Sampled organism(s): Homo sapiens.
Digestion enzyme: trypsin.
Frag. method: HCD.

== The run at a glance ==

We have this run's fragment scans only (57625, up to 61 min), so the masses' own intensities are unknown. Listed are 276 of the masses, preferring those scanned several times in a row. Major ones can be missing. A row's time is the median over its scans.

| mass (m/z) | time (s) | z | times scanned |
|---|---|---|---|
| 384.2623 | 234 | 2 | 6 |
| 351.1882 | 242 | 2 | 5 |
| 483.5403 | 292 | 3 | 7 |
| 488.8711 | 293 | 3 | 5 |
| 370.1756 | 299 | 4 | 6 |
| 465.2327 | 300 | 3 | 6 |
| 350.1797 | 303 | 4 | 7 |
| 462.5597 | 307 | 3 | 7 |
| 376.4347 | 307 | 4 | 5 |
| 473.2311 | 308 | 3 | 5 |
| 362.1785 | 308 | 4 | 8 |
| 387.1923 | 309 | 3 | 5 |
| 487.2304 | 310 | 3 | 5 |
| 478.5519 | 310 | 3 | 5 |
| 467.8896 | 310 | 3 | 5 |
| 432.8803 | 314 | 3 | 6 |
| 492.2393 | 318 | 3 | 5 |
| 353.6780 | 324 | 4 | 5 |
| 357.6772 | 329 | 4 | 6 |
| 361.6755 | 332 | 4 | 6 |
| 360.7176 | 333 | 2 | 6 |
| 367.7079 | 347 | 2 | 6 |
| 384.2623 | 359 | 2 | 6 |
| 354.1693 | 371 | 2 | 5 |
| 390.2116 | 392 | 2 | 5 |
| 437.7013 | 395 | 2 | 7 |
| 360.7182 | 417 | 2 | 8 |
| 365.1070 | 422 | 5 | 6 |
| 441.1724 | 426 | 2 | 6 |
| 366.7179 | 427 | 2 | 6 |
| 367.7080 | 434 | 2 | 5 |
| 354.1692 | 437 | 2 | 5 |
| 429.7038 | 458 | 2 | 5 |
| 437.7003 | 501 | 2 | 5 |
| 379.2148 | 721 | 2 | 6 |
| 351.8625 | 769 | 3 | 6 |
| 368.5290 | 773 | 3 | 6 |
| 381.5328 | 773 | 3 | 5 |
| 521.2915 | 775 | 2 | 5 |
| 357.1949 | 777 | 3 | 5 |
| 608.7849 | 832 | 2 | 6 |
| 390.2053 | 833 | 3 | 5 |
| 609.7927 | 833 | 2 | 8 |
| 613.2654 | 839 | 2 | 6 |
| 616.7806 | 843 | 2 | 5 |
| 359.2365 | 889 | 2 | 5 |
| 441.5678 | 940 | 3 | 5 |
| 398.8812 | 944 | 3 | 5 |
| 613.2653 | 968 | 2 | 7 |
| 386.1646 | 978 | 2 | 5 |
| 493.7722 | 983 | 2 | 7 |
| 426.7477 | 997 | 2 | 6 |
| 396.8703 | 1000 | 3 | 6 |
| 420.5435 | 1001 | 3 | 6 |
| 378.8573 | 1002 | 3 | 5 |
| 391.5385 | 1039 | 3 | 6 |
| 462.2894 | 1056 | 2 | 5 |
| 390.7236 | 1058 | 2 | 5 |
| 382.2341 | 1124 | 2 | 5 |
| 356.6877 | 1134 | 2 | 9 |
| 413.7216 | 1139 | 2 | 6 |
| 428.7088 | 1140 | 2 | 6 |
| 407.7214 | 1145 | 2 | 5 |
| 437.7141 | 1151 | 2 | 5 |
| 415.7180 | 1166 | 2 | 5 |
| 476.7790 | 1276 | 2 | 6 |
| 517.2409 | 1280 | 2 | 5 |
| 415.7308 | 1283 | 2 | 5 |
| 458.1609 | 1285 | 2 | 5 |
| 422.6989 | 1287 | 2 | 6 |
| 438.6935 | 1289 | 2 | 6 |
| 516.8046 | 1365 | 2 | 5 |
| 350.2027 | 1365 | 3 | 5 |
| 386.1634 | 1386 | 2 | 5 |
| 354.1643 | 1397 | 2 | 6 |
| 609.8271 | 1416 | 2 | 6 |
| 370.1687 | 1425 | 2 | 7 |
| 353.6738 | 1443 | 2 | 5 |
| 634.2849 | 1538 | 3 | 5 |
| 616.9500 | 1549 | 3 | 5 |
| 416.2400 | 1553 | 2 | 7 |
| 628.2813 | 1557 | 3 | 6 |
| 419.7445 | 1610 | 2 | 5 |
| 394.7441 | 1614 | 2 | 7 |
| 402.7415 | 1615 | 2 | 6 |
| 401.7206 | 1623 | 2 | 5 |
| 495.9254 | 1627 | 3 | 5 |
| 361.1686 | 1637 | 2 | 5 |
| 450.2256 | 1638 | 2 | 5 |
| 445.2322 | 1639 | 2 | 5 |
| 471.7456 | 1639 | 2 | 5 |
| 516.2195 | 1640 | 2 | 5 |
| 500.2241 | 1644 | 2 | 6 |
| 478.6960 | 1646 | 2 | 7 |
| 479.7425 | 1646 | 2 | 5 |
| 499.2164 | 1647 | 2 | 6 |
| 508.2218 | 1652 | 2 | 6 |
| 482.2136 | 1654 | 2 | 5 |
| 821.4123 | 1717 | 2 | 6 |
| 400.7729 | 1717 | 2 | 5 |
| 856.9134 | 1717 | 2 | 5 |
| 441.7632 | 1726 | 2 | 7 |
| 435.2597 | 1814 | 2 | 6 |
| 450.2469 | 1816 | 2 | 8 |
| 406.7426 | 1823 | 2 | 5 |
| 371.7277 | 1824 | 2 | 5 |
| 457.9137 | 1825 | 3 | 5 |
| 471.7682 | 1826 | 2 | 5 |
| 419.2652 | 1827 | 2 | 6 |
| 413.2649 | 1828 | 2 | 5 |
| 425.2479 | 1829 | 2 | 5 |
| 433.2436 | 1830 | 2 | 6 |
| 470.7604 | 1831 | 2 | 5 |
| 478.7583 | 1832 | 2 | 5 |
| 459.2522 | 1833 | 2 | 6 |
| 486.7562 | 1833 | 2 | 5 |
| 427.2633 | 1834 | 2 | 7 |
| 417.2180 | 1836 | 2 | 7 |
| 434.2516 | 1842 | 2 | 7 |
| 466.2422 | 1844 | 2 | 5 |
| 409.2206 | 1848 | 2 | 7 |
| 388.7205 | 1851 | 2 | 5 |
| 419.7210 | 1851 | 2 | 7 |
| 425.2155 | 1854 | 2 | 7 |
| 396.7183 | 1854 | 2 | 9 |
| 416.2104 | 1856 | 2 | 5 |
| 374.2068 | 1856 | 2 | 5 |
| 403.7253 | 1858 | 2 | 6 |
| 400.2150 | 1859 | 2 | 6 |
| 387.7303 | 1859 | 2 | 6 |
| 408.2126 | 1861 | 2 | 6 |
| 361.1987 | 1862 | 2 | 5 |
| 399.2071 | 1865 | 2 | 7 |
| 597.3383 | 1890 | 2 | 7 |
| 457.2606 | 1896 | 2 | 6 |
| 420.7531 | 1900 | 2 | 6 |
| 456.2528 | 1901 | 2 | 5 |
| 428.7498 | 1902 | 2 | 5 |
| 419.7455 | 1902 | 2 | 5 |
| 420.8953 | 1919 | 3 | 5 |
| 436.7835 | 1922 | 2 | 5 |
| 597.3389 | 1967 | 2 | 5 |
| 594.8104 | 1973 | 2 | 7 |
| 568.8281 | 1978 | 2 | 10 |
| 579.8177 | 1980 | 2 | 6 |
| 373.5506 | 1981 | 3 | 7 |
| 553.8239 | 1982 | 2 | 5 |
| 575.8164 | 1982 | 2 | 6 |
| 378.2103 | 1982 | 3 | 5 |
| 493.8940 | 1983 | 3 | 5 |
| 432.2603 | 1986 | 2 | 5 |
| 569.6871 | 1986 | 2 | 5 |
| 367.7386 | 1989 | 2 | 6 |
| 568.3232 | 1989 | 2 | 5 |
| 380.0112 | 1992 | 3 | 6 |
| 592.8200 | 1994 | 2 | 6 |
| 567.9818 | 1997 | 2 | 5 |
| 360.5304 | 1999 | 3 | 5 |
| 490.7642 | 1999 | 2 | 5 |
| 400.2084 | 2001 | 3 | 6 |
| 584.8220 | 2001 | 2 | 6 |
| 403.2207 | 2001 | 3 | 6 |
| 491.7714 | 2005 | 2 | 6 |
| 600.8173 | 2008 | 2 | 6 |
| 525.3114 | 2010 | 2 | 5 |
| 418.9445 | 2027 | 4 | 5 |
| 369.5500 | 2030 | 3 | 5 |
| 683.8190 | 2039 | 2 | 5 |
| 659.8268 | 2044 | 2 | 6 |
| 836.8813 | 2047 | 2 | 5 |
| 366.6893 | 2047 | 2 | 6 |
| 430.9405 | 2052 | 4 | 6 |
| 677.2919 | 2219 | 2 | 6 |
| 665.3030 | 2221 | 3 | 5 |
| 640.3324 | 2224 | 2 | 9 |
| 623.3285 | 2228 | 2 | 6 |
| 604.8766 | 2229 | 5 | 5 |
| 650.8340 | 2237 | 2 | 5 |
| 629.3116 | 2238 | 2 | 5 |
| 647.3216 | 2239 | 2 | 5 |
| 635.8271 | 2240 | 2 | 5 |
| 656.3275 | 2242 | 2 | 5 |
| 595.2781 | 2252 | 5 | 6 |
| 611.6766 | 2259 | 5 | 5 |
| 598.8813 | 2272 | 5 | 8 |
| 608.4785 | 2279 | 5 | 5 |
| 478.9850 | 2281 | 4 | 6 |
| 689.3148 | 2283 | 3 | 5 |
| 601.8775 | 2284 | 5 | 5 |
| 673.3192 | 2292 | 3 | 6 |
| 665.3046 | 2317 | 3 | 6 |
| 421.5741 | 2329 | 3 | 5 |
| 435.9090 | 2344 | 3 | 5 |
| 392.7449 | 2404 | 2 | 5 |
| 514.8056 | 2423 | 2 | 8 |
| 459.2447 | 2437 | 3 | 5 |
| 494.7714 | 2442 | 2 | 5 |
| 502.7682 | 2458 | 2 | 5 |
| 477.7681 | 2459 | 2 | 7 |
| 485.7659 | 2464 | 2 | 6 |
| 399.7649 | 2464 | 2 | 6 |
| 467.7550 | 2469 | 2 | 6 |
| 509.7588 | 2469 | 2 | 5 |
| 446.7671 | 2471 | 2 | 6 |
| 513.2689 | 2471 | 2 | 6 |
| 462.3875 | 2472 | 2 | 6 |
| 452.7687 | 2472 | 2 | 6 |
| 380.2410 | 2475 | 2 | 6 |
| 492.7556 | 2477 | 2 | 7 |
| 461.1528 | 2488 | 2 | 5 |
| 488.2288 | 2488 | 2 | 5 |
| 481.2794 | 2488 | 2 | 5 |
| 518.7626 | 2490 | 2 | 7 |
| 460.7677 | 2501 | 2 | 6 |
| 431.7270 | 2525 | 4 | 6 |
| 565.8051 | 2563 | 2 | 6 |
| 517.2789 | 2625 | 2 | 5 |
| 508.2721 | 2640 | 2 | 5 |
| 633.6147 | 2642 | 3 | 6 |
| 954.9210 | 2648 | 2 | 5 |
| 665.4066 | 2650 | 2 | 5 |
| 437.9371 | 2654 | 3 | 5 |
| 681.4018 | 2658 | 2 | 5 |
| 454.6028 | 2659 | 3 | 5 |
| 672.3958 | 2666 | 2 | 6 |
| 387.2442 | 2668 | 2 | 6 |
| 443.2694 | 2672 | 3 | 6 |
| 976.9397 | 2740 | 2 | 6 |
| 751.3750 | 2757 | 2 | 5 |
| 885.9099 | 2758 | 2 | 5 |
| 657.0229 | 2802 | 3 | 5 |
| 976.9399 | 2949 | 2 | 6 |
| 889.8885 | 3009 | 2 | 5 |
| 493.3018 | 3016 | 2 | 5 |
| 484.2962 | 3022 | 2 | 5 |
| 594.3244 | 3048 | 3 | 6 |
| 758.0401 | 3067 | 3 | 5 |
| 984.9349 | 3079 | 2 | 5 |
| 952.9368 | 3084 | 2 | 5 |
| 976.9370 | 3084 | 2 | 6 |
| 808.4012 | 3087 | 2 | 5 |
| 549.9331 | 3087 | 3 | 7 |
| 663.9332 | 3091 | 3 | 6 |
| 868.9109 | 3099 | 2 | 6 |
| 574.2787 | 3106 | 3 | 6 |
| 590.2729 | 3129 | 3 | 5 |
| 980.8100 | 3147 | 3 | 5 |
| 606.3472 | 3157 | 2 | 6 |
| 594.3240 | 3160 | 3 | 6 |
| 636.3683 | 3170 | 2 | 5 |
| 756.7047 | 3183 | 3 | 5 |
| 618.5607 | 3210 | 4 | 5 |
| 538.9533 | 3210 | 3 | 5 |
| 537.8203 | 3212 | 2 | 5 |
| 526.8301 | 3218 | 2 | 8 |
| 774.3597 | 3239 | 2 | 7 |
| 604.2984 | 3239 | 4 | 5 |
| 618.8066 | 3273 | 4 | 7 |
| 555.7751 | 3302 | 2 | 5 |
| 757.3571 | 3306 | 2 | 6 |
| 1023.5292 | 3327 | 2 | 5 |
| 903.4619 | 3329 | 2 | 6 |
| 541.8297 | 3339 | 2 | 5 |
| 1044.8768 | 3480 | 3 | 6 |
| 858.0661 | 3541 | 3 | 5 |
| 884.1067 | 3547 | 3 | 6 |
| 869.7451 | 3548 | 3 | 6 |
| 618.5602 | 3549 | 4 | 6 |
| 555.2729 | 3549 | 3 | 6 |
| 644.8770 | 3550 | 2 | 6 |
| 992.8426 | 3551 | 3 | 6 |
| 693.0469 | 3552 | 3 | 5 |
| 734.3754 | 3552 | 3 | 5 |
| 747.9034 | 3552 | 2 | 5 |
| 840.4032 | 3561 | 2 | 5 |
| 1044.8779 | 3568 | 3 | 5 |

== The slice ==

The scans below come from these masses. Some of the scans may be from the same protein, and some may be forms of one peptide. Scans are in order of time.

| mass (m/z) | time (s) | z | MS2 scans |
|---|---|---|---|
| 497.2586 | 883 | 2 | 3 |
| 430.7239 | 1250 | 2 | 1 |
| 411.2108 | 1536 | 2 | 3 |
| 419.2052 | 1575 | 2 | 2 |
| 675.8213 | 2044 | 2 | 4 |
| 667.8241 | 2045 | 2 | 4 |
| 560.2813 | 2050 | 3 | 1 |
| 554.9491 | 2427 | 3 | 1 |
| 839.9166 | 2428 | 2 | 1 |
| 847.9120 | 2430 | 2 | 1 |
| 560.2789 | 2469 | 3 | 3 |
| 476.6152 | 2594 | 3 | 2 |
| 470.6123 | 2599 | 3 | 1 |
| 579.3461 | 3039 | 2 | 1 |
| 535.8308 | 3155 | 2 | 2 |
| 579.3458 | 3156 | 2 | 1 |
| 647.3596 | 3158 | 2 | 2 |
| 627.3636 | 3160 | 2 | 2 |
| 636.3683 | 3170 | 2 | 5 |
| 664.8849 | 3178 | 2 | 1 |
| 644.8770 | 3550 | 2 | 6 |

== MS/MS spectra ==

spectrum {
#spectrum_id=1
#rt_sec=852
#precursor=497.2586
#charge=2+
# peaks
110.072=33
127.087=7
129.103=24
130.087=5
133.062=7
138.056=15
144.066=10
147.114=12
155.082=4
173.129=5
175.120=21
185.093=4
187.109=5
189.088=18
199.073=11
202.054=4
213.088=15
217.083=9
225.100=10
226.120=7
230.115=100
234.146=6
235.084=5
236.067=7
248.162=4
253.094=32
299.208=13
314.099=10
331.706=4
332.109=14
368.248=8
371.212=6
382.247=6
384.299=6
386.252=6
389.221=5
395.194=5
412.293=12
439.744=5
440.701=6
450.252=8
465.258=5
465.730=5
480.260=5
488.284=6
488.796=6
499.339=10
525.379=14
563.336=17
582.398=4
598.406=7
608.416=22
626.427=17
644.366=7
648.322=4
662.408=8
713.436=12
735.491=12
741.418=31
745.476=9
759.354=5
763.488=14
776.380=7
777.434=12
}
Interpretation: DTDVIM[+15.9949]KR - 0.99
Matched peaks:
175.120  y1
189.088  a2
199.073  b2-H2O
217.083  b2
314.099  b3-H2O
331.706  y5++
332.109  b3
386.252  y3-CH4SO
389.221  y6++
439.744  y7++
450.252  y3
465.258  p-CH4SO++
499.339  y4-CH4SO
563.336  y4
598.406  y5-CH4SO
662.408  y5
713.436  y6-CH4SO
777.434  y6

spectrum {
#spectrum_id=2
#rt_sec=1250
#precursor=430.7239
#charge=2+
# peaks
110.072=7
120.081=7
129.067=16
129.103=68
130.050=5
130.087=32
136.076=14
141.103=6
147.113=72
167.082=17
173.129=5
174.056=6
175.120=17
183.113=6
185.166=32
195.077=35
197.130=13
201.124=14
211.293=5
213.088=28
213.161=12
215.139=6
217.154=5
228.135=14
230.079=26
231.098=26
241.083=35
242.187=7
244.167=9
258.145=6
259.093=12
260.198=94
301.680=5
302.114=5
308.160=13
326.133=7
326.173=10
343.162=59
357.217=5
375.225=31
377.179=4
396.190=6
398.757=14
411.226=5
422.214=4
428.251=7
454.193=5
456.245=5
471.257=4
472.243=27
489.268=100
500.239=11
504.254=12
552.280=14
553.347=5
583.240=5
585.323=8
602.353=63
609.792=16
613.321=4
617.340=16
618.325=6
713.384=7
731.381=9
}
Interpretation: EEINDIK - 0.99
Matched peaks:
129.103  y1-H2O
130.087  y1-NH3
147.113  y1
228.135  IN internal
230.079  ND internal
231.098  a2
241.083  b2-H2O
242.187  y2-H2O
259.093  b2
260.198  y2
301.680  y5++
343.162  IND internal
357.217  y3-H2O
375.225  y3
422.214  p-NH3++
456.245  INDI internal
471.257  y4-H2O
472.243  y4-NH3
489.268  y4
583.240  b5-H2O
585.323  y5-NH3
602.353  y5
713.384  y6-H2O

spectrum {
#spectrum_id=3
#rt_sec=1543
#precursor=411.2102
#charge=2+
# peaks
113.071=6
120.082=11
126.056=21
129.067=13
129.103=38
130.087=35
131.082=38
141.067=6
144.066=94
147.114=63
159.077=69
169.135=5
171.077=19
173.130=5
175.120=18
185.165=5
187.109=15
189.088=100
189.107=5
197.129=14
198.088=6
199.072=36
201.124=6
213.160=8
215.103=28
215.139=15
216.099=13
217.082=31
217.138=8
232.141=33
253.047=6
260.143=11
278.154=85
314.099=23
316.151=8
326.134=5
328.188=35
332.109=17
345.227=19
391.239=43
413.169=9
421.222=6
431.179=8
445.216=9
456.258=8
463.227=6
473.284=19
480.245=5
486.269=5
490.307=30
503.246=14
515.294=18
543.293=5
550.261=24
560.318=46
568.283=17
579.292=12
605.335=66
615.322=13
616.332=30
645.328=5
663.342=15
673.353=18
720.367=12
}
Relative to scan 1, this peptide measures about 172.10 Da lighter. The peaks in common include scan 1's b2 and b3. Shifted by that mass: scan 1's y3 to 278.154 (y2 here), y4 to 391.239 (y3 here), y5 to 490.307 (y4 here), y6 to 605.335 (y5 here).
Interpretation: DTDVIMK - 0.99
Matched peaks:
129.103  y1-H2O
130.087  y1-NH3
147.114  y1
189.088  a2
199.072  b2-H2O
217.082  b2
260.143  y2-H2O
278.154  y2
314.099  b3-H2O
316.151  TDV internal
328.188  DVI internal
332.109  b3
391.239  y3
413.169  b4-H2O
431.179  b4
473.284  y4-NH3
490.307  y4
605.335  y5

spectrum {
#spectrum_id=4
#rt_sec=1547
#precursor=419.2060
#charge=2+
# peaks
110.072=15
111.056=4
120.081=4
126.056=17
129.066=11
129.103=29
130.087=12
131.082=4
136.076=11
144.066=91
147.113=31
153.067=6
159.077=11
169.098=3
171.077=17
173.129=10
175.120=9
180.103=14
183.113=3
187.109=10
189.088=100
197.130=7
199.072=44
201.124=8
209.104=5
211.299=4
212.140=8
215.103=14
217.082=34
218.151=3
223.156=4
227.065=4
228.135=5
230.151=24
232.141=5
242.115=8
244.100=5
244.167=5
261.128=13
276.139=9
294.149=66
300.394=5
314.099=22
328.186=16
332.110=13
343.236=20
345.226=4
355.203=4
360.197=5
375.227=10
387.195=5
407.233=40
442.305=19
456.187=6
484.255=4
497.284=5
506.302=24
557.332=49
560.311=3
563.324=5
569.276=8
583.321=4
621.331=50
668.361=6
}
Against scan 3, this peptide measures about 15.99 Da heavier. The peaks in common include scan 3's b2, b3 and y1. Moved by the same mass: that scan's y2 to 294.149, y3 to 407.233, y4 to 506.302, y5 to 621.331.
Interpretation: DTDVIM[+15.9949]K - 0.98
Matched peaks:
129.103  y1-H2O
130.087  y1-NH3
147.113  y1
187.109  DV-CO internal
189.088  a2
199.072  b2-H2O
215.103  DV internal
217.082  b2
230.151  y2-CH4SO
261.128  IM[+15.9949] internal
276.139  y2-H2O
294.149  y2
314.099  b3-H2O
328.186  DVI internal
332.110  b3
343.236  y3-CH4SO
360.197  VIM[+15.9949] internal
407.233  y3
442.305  y4-CH4SO
506.302  y4
557.332  y5-CH4SO
621.331  y5

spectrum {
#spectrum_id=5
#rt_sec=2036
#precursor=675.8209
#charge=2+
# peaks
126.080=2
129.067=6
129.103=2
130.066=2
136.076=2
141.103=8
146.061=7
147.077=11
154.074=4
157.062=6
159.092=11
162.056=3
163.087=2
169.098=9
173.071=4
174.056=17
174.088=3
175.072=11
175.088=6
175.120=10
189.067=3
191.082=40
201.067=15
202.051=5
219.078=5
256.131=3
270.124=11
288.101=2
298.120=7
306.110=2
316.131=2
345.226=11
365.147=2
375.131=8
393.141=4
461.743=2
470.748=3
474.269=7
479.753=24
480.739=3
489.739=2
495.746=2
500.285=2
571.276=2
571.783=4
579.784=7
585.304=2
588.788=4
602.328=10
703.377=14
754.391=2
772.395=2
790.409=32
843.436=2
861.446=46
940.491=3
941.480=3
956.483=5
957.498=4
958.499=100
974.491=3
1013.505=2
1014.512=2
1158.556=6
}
Interpretation: SSW[+31.9898]PASTQEGLR - 0.90
Matched peaks:
141.103  PA-CO internal
147.077  a2
157.062  b2-H2O
159.092  immonium W
169.098  PA internal
175.072  b2
175.120  y1
256.131  PAS internal
288.101  SW[+31.9898]-H2O internal
306.110  SW[+31.9898] internal
316.131  W[+31.9898]P internal
345.226  y3
365.147  a3
375.131  b3-H2O
393.141  b3
470.748  y9-H2O++
474.269  y4
479.753  y9++
579.784  y10-H2O++
585.304  y5-NH3
588.788  y10++
602.328  y5
703.377  y6
772.395  y7-H2O
790.409  y7
843.436  y8-H2O
861.446  y8
940.491  y9-H2O
941.480  y9-NH3
958.499  y9
1158.556  y10-H2O

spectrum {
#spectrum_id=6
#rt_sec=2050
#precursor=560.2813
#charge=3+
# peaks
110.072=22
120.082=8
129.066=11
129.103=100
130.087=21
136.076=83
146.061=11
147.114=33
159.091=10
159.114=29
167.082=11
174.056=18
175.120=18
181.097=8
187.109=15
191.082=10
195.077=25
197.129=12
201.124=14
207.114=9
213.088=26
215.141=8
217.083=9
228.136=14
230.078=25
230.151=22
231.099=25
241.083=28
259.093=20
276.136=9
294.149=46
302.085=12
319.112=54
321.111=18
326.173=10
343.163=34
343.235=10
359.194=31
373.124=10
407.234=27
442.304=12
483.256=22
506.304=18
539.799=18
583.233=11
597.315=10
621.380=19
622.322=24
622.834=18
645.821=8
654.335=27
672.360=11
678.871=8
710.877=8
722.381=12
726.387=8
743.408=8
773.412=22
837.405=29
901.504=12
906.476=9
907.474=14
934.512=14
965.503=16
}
Relative to scan 4, this peptide measures about 841.42 Da heavier. Recurring here: scan 4's y1, y2, y3 and y4.
Interpretation: EEINDIKDTDVIM[+15.9949]K - 0.99
Matched peaks:
129.103  y1-H2O
130.087  y1-NH3
147.114  y1
230.151  y2-CH4SO
231.099  a2
241.083  b2-H2O
259.093  b2
294.149  y2
343.163  IND internal
343.235  y3-CH4SO
407.234  y3
442.304  y4-CH4SO
483.256  y8++
506.304  y4
539.799  y9++
597.315  y10++
645.821  y11-NH3++
654.335  y11++
710.877  y12++
722.381  y6
773.412  y7-CH4SO
837.405  y7
901.504  y8-CH4SO
965.503  y8

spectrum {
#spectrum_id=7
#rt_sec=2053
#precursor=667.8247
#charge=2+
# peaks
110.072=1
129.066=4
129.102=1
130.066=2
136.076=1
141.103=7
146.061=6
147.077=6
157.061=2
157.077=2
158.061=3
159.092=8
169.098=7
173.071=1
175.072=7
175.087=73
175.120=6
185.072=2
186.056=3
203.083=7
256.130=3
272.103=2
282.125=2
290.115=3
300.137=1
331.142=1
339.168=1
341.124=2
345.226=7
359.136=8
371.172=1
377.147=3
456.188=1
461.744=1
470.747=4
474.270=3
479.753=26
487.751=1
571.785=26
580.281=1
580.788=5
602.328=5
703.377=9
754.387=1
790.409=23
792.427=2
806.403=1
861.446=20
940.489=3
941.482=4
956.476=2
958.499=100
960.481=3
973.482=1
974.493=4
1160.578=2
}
Against scan 5, the neutral mass is about 15.99 Da lighter. Recurring here: scan 5's y3, y4, y5, y6, y7, y8, y9 and y9++. Shifted by that mass, divided by the ion's charge: that scan's b3 to 377.147, y10++ to 580.788.
Interpretation: SSW[+15.9949]PASTQEGLR - 0.75
Matched peaks:
141.103  PA-CO internal
147.077  a2
157.061  b2-H2O
159.092  immonium W
169.098  PA internal
175.072  b2
175.120  y1
256.130  PAS internal
272.103  SW[+15.9949]-H2O internal
290.115  SW[+15.9949] internal
300.137  W[+15.9949]P internal
345.226  y3
359.136  b3-H2O
371.172  W[+15.9949]PA internal
377.147  b3
456.188  b4-H2O
470.747  y9-H2O++
474.270  y4
479.753  y9++
571.785  y10-H2O++
580.788  y10++
602.328  y5
703.377  y6
790.409  y7
861.446  y8
940.489  y9-H2O
958.499  y9
1160.578  y10

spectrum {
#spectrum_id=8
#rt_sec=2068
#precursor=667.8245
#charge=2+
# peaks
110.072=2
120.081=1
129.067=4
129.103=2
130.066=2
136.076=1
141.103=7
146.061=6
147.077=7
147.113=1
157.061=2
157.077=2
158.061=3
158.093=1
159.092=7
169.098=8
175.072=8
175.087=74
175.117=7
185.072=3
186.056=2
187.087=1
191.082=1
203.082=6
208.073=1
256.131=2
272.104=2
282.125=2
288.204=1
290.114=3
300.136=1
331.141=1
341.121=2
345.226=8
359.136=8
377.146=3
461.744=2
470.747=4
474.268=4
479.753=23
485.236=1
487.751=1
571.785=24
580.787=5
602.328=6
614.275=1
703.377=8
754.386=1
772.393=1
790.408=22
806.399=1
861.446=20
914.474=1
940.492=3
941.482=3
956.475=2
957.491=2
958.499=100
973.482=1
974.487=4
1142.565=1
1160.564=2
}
Relative to scan 5, the neutral mass is about 15.99 Da lighter. Shared peaks include that scan's y3, y4, y5, y6, y7, y8, y9 and y9++. Moved by the same mass, divided by the ion's charge: that scan's b3 to 377.146, y10++ to 580.787.
Interpretation: SSW[+15.9949]PASTQEGLR - 0.75
Matched peaks:
141.103  PA-CO internal
147.077  a2
157.061  b2-H2O
158.093  y1-NH3
159.092  immonium W
169.098  PA internal
175.072  b2
175.117  y1
256.131  PAS internal
272.104  SW[+15.9949]-H2O internal
288.204  y2
290.114  SW[+15.9949] internal
300.136  W[+15.9949]P internal
345.226  y3
359.136  b3-H2O
377.146  b3
470.747  y9-H2O++
474.268  y4
479.753  y9++
485.236  PASTQ internal
571.785  y10-H2O++
580.787  y10++
602.328  y5
703.377  y6
772.393  y7-H2O
790.408  y7
861.446  y8
940.492  y9-H2O
958.499  y9
1142.565  y10-H2O
1160.564  y10

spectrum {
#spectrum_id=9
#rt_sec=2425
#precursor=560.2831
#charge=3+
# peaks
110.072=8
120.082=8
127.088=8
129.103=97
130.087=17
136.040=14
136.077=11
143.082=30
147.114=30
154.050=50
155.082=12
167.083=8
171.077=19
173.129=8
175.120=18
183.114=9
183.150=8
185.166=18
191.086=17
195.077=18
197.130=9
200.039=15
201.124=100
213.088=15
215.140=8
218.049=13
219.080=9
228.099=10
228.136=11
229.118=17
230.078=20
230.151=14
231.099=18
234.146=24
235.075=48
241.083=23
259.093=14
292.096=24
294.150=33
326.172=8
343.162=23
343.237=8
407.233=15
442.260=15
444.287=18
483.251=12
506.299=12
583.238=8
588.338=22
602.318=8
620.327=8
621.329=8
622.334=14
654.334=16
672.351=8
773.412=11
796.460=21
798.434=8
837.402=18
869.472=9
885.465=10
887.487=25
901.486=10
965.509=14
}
The same precursor as scan 6, but 6 min later. Shared peaks include scan 6's y1, y2, y3, y4, y7, y8, y8++ and y11++.
Interpretation: EEINDIKDTDVIM[+15.9949]K - 0.99
Matched peaks:
129.103  y1-H2O
130.087  y1-NH3
147.114  y1
230.151  y2-CH4SO
231.099  a2
241.083  b2-H2O
259.093  b2
294.150  y2
343.162  IND internal
343.237  y3-CH4SO
407.233  y3
483.251  y8++
506.299  y4
583.238  b5-H2O
621.329  y5
622.334  y11-CH4SO++
654.334  y11++
837.402  y7
965.509  y8

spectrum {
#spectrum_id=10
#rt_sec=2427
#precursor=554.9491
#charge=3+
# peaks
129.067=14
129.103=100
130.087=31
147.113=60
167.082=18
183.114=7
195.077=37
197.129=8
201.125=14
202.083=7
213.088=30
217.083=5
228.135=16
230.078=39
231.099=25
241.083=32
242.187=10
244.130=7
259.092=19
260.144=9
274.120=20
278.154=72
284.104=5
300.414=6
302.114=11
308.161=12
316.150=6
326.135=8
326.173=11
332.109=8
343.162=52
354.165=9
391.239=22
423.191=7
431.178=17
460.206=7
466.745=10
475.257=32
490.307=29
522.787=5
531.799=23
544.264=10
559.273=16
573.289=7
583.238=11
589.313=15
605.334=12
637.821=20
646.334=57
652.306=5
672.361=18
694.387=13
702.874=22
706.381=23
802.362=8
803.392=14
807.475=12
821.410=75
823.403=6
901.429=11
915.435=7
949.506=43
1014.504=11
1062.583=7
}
Relative to scan 6, the neutral mass is about 16.00 Da lighter. Shared peaks include that scan's b2 and y1. Moved by the same mass: scan 6's y2 to 278.154, y3 to 391.239, y4 to 490.307, y6 to 706.381, y7 to 821.410.
Interpretation: EEINDIKDTDVIMK - 0.99
Matched peaks:
129.103  y1-H2O
130.087  y1-NH3
147.113  y1
202.083  ND-CO internal
217.083  DT internal
228.135  IN internal
230.078  ND internal
231.099  a2
241.083  b2-H2O
242.187  IK internal
244.130  KD internal
259.092  b2
260.144  y2-H2O
278.154  y2
316.150  TDV internal
332.109  DTD internal
343.162  IND internal
354.165  b3-H2O
391.239  y3
431.178  DTDV internal
460.206  KDTD internal
466.745  y8-NH3++
475.257  y8++
490.307  y4
531.799  y9++
583.238  b5-H2O
589.313  y10++
605.334  y5
637.821  y11-NH3++
646.334  y11++
702.874  y12++
706.381  y6
803.392  y7-H2O
821.410  y7
949.506  y8
1062.583  y9

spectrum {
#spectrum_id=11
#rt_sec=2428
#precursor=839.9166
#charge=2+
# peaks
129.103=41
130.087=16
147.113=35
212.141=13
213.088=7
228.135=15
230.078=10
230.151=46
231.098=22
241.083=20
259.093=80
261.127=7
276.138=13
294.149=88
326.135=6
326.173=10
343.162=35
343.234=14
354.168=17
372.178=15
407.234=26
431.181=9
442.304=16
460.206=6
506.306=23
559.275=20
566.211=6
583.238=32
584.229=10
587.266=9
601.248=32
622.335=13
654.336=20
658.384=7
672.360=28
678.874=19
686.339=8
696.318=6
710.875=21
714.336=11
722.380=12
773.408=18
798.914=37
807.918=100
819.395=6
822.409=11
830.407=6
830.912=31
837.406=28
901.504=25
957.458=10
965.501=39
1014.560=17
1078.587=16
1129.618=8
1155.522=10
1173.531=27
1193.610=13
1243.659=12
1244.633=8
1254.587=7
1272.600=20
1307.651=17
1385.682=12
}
The same neutral mass as scan 6, in a different charge state, but 6 min later. The peaks in common include that scan's y2, y3, y4, y6, y7, y8, y11++ and y12++.
Interpretation: EEINDIKDTDVIM[+15.9949]K - 0.99
Matched peaks:
129.103  y1-H2O
130.087  y1-NH3
147.113  y1
228.135  IN internal
230.078  ND internal
230.151  y2-CH4SO
231.098  a2
241.083  b2-H2O
259.093  b2
261.127  IM[+15.9949] internal
276.138  y2-H2O
294.149  y2
343.162  IND internal
343.234  y3-CH4SO
354.168  b3-H2O
372.178  b3
407.234  y3
431.181  DTDV internal
442.304  y4-CH4SO
460.206  KDTD internal
506.306  y4
583.238  b5-H2O
587.266  b10++
601.248  b5
622.335  y11-CH4SO++
654.336  y11++
658.384  y6-CH4SO
678.874  y12-CH4SO++
686.339  a6
696.318  b6-H2O
710.875  y12++
714.336  b6
722.380  y6
773.408  y7-CH4SO
807.918  p-CH4SO++
819.395  y7-H2O
830.912  p-H2O++
837.406  y7
901.504  y8-CH4SO
957.458  b8
965.501  y8
1078.587  y9
1129.618  y10-CH4SO
1155.522  b10-H2O
1173.531  b10
1193.610  y10
1243.659  y11-CH4SO
1254.587  b11-H2O
1272.600  b11
1307.651  y11
1385.682  b12

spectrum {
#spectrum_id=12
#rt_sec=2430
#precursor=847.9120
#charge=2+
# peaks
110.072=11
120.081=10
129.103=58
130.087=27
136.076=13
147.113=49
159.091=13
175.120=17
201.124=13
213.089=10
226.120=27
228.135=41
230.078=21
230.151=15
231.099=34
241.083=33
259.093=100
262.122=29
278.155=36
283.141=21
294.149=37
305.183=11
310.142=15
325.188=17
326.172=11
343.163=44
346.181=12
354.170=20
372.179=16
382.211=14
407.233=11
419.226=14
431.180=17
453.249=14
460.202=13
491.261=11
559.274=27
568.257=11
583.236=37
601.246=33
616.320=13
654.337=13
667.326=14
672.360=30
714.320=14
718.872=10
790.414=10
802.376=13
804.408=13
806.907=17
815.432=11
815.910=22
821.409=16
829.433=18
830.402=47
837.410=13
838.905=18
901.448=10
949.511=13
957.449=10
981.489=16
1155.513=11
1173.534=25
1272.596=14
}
Compared with scan 10, the neutral mass is about 31.98 Da heavier. The peaks in common include scan 10's b2 and y1. Shifted by that mass, divided by the ion's charge: that scan's y2 to 310.142, y8 to 981.489, y12++ to 718.872.
Interpretation: EEINDIKDTDVIM[+31.9898]K - 0.85
Matched peaks:
129.103  y1-H2O
130.087  y1-NH3
147.113  y1
231.099  a2
241.083  b2-H2O
259.093  b2
310.142  y2
343.163  IND internal
354.170  b3-H2O
372.179  b3
431.180  DTDV internal
460.202  KDTD internal
583.236  b5-H2O
601.246  b5
714.320  b6
718.872  y12++
838.905  p-H2O++
957.449  b8
981.489  y8
1155.513  b10-H2O
1173.534  b10
1272.596  b11

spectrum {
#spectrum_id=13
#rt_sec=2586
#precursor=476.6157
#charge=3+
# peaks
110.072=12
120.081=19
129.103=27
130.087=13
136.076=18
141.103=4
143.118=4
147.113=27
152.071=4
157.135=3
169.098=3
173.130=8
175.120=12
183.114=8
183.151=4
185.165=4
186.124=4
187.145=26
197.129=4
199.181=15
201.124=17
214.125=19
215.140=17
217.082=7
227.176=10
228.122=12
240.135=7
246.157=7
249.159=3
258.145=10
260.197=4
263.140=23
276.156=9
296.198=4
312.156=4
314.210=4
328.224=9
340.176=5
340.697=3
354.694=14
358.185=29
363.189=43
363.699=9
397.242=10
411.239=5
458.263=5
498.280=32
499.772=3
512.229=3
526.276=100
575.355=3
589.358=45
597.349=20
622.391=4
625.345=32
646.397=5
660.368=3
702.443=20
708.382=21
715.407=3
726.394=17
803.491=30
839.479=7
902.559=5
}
Interpretation: RGGSPAVTLLISEK - 0.99
Matched peaks:
129.103  y1-H2O
130.087  y1-NH3
141.103  PA-CO internal
147.113  y1
169.098  PA internal
173.130  VT-CO internal
183.114  VT-H2O internal
187.145  TL-CO internal
197.129  TL-H2O internal
199.181  LL-CO internal
201.124  VT internal
215.140  TL internal
217.082  SE internal
227.176  LL internal
228.122  b5++
258.145  y2-H2O
276.156  y2
296.198  VTL-H2O internal
314.210  VTL internal
328.224  TLL internal
340.176  b4-H2O
354.694  b8-H2O++
358.185  b4
363.189  y3
363.699  b8++
411.239  b9-H2O++
458.263  y4-H2O
498.280  a6
526.276  b6
589.358  y5
597.349  a7
625.345  b7
702.443  y6
708.382  b8-H2O
726.394  b8
803.491  y7
839.479  b9
902.559  y8

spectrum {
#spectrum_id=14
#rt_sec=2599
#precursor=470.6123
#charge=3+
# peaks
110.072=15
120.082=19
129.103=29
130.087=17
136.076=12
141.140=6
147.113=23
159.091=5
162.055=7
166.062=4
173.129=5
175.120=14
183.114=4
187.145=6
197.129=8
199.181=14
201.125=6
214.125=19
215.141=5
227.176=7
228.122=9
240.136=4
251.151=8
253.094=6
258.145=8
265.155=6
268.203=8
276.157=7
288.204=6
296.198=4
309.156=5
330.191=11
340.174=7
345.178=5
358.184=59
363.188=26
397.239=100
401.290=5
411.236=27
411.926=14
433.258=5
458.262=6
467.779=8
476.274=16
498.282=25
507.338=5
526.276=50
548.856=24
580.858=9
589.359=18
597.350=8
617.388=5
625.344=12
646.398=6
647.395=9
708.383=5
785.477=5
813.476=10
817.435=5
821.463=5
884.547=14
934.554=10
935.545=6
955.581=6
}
Compared with scan 13, the neutral mass is about 18.01 Da lighter. Shared peaks include that scan's b4, b5++, b6, b7, y1, y2, y3 and y5. Moved by the same mass: scan 13's b8 to 708.383, b9 to 821.463, y7 to 785.477, y8 to 884.547.
Interpretation: RGGSPAVT[-18.0106]LLISEK - 0.90
Matched peaks:
129.103  y1-H2O
130.087  y1-NH3
147.113  y1
173.129  IS-CO internal
183.114  VT[-18.0106] internal
197.129  T[-18.0106]L internal
199.181  LL-CO internal
201.125  IS internal
227.176  LL internal
228.122  b5++
258.145  y2-H2O
276.157  y2
296.198  VT[-18.0106]L internal
330.191  a4
340.174  b4-H2O
345.178  y3-H2O
358.184  b4
363.188  y3
411.236  b9++
458.262  y4-H2O
467.779  b10++
476.274  y4
498.282  a6
526.276  b6
589.359  y5
597.350  a7
625.344  b7
708.383  b8
785.477  y7
821.463  b9
884.547  y8
934.554  b10
955.581  y9

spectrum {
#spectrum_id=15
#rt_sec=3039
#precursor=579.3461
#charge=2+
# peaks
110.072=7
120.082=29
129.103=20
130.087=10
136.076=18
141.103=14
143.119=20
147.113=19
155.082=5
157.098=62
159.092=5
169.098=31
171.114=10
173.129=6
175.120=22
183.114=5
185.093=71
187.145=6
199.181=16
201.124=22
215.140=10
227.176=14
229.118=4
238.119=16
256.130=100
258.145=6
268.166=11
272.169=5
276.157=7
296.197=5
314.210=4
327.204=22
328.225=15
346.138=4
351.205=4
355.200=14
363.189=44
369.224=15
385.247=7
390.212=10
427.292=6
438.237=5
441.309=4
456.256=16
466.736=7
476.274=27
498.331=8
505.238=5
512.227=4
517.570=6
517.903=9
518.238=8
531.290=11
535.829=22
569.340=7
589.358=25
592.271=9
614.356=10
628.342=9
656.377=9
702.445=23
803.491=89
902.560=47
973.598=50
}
Relative to scan 13, this peptide measures about 270.15 Da lighter. Recurring here: that scan's y1, y2, y3, y5, y6, y7 and y8. Moved by the same mass: scan 13's b6 to 256.130 (b3 here), b7 to 355.200 (b4 here).
Interpretation: SPAVTLLISEK - 0.99
Matched peaks:
129.103  y1-H2O
130.087  y1-NH3
141.103  PA-CO internal
143.119  AV-CO internal
147.113  y1
157.098  a2
169.098  PA internal
171.114  AV internal
173.129  VT-CO internal
183.114  VT-H2O internal
185.093  b2
187.145  TL-CO internal
199.181  LL-CO internal
201.124  VT internal
215.140  TL internal
227.176  LL internal
238.119  b3-H2O
256.130  b3
258.145  y2-H2O
268.166  PAV internal
276.157  y2
296.197  VTL-H2O internal
314.210  VTL internal
327.204  a4
328.225  TLL internal
355.200  b4
363.189  y3
385.247  AVTL internal
427.292  VTLL internal
438.237  b5-H2O
441.309  TLLI internal
476.274  y4
535.829  y10++
589.358  y5
702.445  y6
803.491  y7
902.560  y8
973.598  y9

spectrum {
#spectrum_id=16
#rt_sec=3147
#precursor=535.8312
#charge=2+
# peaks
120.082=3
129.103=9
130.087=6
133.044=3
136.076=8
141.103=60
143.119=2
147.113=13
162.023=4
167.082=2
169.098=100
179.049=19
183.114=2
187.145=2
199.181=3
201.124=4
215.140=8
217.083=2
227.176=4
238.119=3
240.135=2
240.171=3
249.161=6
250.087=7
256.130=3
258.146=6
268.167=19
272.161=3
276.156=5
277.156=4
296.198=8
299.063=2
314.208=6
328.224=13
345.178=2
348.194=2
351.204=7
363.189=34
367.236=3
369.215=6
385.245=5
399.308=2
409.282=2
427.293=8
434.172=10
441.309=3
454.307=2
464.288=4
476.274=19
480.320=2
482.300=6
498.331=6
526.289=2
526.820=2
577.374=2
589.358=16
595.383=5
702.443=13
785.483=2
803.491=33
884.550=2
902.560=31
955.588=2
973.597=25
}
Against scan 15, the neutral mass is about 87.03 Da lighter. The peaks in common include that scan's y2, y3, y4, y5, y6, y7, y8 and y9. Moved by the same mass: that scan's b3 to 169.098 (b2 here), b4 to 268.167 (b3 here).
Interpretation: PAVTLLISEK - 0.99
Matched peaks:
129.103  y1-H2O
130.087  y1-NH3
141.103  a2
147.113  y1
169.098  b2
183.114  VT-H2O internal
187.145  TL-CO internal
199.181  LL-CO internal
201.124  VT internal
215.140  TL internal
217.083  SE internal
227.176  LL internal
240.171  a3
258.146  y2-H2O
268.167  b3
272.161  AVT internal
276.156  y2
296.198  VTL-H2O internal
314.208  VTL internal
328.224  TLL internal
345.178  y3-H2O
351.204  b4-H2O
363.189  y3
369.215  b4
385.245  AVTL internal
427.293  VTLL internal
441.309  TLLI internal
454.307  a5
464.288  b5-H2O
476.274  y4
482.300  b5
526.820  p-H2O++
577.374  b6-H2O
589.358  y5
595.383  b6
702.443  y6
785.483  y7-H2O
803.491  y7
884.550  y8-H2O
902.560  y8
955.588  y9-H2O
973.597  y9

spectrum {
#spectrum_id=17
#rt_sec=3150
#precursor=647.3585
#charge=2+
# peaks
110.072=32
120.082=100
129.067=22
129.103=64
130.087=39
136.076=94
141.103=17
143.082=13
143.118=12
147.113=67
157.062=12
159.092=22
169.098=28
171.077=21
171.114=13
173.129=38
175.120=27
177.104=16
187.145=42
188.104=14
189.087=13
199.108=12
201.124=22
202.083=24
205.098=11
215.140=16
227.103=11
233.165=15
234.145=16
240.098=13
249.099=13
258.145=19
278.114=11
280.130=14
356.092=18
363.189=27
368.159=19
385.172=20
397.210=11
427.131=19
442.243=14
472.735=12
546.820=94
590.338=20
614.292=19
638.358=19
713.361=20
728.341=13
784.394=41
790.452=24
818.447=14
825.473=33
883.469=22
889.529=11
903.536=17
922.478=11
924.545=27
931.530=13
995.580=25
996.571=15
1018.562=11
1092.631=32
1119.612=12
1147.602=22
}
Interpretation: none found

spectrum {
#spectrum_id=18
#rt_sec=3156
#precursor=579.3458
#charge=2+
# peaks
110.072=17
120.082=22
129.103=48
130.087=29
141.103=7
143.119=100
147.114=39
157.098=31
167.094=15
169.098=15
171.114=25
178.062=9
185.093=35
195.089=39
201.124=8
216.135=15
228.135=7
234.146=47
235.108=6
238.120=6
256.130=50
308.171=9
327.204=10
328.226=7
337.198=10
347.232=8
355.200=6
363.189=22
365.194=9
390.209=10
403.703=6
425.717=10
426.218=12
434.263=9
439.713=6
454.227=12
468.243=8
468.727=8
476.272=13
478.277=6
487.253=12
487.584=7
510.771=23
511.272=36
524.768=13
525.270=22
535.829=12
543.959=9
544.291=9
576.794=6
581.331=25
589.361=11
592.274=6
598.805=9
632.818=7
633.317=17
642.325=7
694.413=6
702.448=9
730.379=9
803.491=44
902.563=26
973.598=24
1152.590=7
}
Same precursor as scan 15, but 2 min later. Shared peaks include scan 15's y3, y4, y5, y6, y7, y8, y9 and y10++.
Interpretation: SPAVTLLISEK - 0.95
Matched peaks:
129.103  y1-H2O
130.087  y1-NH3
147.114  y1
157.098  a2
185.093  b2
228.135  a3
238.120  b3-H2O
256.130  b3
327.204  a4
328.226  TLL internal
355.200  b4
363.189  y3
476.272  y4
535.829  y10++
589.361  y5
702.448  y6
803.491  y7
902.563  y8
973.598  y9

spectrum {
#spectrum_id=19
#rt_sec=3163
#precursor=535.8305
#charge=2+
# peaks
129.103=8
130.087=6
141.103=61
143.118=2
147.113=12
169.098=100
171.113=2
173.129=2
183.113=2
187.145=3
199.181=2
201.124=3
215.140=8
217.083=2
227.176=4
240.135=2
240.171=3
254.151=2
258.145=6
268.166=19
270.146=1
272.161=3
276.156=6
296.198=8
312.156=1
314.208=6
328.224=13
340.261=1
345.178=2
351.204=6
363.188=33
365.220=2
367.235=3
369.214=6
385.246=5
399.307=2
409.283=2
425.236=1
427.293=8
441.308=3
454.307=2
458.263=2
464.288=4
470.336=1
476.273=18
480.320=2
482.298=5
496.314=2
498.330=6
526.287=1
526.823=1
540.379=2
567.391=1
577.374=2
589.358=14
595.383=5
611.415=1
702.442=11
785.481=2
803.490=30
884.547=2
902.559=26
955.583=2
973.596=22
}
Same precursor as scan 16 and at about the same time. The peaks in common include scan 16's y2, y3, y4, y5, y6, y7, y8 and y9.
Interpretation: PAVTLLISEK - 0.99
Matched peaks:
129.103  y1-H2O
130.087  y1-NH3
141.103  a2
143.118  AV-CO internal
147.113  y1
169.098  b2
171.113  AV internal
173.129  VT-CO internal
183.113  VT-H2O internal
187.145  TL-CO internal
199.181  LL-CO internal
201.124  VT internal
215.140  TL internal
217.083  SE internal
227.176  LL internal
240.171  a3
254.151  AVT-H2O internal
258.145  y2-H2O
268.166  b3
272.161  AVT internal
276.156  y2
296.198  VTL-H2O internal
314.208  VTL internal
328.224  TLL internal
340.261  LLI internal
345.178  y3-H2O
351.204  b4-H2O
363.188  y3
369.214  b4
385.246  AVTL internal
427.293  VTLL internal
441.308  TLLI internal
454.307  a5
458.263  y4-H2O
464.288  b5-H2O
476.273  y4
482.298  b5
526.823  p-H2O++
567.391  a6
577.374  b6-H2O
589.358  y5
595.383  b6
702.442  y6
785.481  y7-H2O
803.490  y7
884.547  y8-H2O
902.559  y8
955.583  y9-H2O
973.596  y9

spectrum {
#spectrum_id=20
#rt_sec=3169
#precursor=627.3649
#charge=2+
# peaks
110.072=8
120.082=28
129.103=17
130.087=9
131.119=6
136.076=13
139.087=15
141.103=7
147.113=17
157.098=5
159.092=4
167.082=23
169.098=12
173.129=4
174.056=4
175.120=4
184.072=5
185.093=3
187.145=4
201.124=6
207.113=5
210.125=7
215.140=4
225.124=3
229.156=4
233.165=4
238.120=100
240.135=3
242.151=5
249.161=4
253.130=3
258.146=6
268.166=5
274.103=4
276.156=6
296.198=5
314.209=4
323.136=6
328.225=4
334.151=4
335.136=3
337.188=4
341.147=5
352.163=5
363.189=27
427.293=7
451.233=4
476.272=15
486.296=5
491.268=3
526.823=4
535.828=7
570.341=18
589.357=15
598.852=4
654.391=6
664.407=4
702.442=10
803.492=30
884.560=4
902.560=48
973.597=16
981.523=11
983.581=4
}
Against scan 14, the neutral mass is about 156.10 Da lighter. The peaks in common include that scan's y1, y2, y3, y4 and y5.
Interpretation: GGS[-18.0106]PAVTLLISEK - 0.85
Matched peaks:
129.103  y1-H2O
130.087  y1-NH3
147.113  y1
184.072  b3
238.120  S[-18.0106]PA internal
258.146  y2-H2O
268.166  PAV internal
276.156  y2
296.198  VTL-H2O internal
314.209  VTL internal
328.225  TLL internal
334.151  b5-H2O
337.188  S[-18.0106]PAV internal
352.163  b5
363.189  y3
427.293  VTLL internal
451.233  b6
476.272  y4
526.823  y10-H2O++
535.828  y10++
570.341  y11++
589.357  y5
598.852  y12++
702.442  y6
803.492  y7
902.560  y8
973.597  y9

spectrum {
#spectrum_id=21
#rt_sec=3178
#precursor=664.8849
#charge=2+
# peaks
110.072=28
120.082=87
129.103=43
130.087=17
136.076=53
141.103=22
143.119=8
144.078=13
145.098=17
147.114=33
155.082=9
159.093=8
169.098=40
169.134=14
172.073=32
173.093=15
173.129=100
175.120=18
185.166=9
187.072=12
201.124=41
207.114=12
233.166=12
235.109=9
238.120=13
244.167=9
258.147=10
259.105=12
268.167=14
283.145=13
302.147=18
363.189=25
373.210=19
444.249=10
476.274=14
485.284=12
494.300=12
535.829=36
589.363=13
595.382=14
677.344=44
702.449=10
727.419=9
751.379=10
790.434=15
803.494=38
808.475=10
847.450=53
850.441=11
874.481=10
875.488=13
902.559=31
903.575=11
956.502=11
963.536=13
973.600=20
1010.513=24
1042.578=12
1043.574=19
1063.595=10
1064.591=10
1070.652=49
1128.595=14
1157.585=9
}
Interpretation: [+57.0215]-GGSPAVTLLISEK - 0.35
Matched peaks:
129.103  y1-H2O
130.087  y1-NH3
144.078  a2
147.114  y1
172.073  b2
258.147  y2-H2O
259.105  b3
268.167  PAV internal
363.189  y3
476.274  y4
535.829  y10++
589.363  y5
595.382  PAVTLL internal
702.449  y6
803.494  y7
902.559  y8
973.600  y9
1070.652  y10

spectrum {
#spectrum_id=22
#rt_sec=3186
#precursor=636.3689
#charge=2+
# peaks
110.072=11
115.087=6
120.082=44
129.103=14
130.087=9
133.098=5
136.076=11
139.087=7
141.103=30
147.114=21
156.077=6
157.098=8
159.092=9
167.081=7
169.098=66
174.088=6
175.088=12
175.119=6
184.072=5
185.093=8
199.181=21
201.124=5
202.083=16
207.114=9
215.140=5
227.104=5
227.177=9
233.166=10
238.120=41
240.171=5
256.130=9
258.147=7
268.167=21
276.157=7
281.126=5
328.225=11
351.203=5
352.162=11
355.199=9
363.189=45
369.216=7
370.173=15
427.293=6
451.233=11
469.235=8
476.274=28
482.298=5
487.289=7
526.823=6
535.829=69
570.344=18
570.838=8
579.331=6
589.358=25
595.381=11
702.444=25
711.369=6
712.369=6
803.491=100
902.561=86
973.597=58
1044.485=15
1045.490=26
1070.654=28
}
Compared with scan 20, the neutral mass is about 18.01 Da heavier. Recurring here: scan 20's y3, y4, y5, y6, y7, y8, y9 and y10++. Moved by the same mass: scan 20's b3 to 202.083, b5 to 370.173.
Interpretation: GGSPAVTLLISEK - 0.99
Matched peaks:
129.103  y1-H2O
130.087  y1-NH3
141.103  PA-CO internal
147.114  y1
157.098  SP-CO internal
167.081  SP-H2O internal
169.098  PA internal
174.088  a3
184.072  b3-H2O
185.093  SP internal
199.181  LL-CO internal
201.124  VT internal
202.083  b3
215.140  TL internal
227.177  LL internal
238.120  SPA-H2O internal
256.130  SPA internal
258.147  y2-H2O
268.167  PAV internal
276.157  y2
281.126  b4-H2O
328.225  TLL internal
352.162  b5-H2O
355.199  SPAV internal
363.189  y3
369.216  PAVT internal
370.173  b5
427.293  VTLL internal
451.233  b6-H2O
476.274  y4
482.298  PAVTL internal
526.823  y10-H2O++
535.829  y10++
570.344  y11-H2O++
589.358  y5
595.381  PAVTLL internal
702.444  y6
803.491  y7
902.561  y8
973.597  y9
1070.654  y10

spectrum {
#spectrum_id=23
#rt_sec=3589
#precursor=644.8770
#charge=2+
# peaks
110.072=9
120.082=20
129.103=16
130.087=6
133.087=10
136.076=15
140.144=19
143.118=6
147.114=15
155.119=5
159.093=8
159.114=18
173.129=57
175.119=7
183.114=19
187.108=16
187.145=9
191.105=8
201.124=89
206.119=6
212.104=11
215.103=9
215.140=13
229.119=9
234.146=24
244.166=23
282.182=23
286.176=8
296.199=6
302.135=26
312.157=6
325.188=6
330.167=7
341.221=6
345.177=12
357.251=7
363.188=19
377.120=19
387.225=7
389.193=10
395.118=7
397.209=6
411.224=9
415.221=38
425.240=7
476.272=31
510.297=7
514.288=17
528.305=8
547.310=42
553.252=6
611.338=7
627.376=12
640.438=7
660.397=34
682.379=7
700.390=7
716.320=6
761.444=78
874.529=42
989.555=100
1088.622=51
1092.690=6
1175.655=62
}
Interpretation: ISVDITLALESK - 0.99
Matched peaks:
129.103  y1-H2O
130.087  y1-NH3
147.114  y1
159.114  SV-CO internal
173.129  a2
183.114  b2-H2O
187.108  SV internal
187.145  IT-CO internal
201.124  b2
215.103  VD internal
215.140  IT internal
229.119  DI internal
234.146  y2
282.182  b3-H2O
286.176  TLA internal
302.135  SVD internal
312.157  DIT-H2O internal
330.167  DIT internal
345.177  y3-H2O
363.188  y3
387.225  a4
397.209  b4-H2O
415.221  b4
476.272  y4
510.297  b5-H2O
528.305  b5
547.310  y5
611.338  b6-H2O
660.397  y6
761.444  y7
874.529  y8
989.555  y9
1088.622  y10
1175.655  y11

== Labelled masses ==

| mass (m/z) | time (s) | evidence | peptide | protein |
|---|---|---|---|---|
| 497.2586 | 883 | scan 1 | DTDVIM[+15.9949]KR | CGAS |
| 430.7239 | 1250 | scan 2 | EEINDIK | CGAS |
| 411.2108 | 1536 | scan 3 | DTDVIMK | CGAS |
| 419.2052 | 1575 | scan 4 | DTDVIM[+15.9949]K | CGAS |
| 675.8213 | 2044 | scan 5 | SSW[+31.9898]PASTQEGLR | CGAS |
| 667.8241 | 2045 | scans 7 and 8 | SSW[+15.9949]PASTQEGLR (uncertain) | CGAS, if the peptide is right |
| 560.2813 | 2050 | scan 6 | EEINDIKDTDVIM[+15.9949]K | CGAS |
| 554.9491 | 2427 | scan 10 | EEINDIKDTDVIMK | CGAS |
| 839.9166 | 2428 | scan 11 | EEINDIKDTDVIM[+15.9949]K | CGAS |
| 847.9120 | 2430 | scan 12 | EEINDIKDTDVIM[+31.9898]K | CGAS |
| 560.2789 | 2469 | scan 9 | EEINDIKDTDVIM[+15.9949]K | CGAS |
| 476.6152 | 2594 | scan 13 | RGGSPAVTLLISEK | CGAS |
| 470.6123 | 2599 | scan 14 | RGGSPAVT[-18.0106]LLISEK | CGAS |
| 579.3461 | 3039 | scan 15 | SPAVTLLISEK | CGAS |
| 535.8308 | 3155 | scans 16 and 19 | PAVTLLISEK | CGAS |
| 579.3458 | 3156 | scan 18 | SPAVTLLISEK | CGAS |
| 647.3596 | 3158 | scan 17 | unlabelled | - |
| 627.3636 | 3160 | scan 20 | GGS[-18.0106]PAVTLLISEK | CGAS |
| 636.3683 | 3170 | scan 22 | GGSPAVTLLISEK | CGAS |
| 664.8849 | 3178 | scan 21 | [+57.0215]-GGSPAVTLLISEK (only a guess) | CGAS, if the peptide is right |
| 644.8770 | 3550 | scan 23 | ISVDITLALESK | CGAS |

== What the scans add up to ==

- Scans 1, 2, 3, 4, 5, 6, 9, 10, 11, 12, 13, 14, 15, 16, 18, 19, 20, 22 and 23: 10 peptides of Cyclic GMP-AMP synthase (CGAS, Q8N884). These scans cover residues 286-300 and 302-339 of its 522 residues. Scans 7, 8 and 21 may belong here too.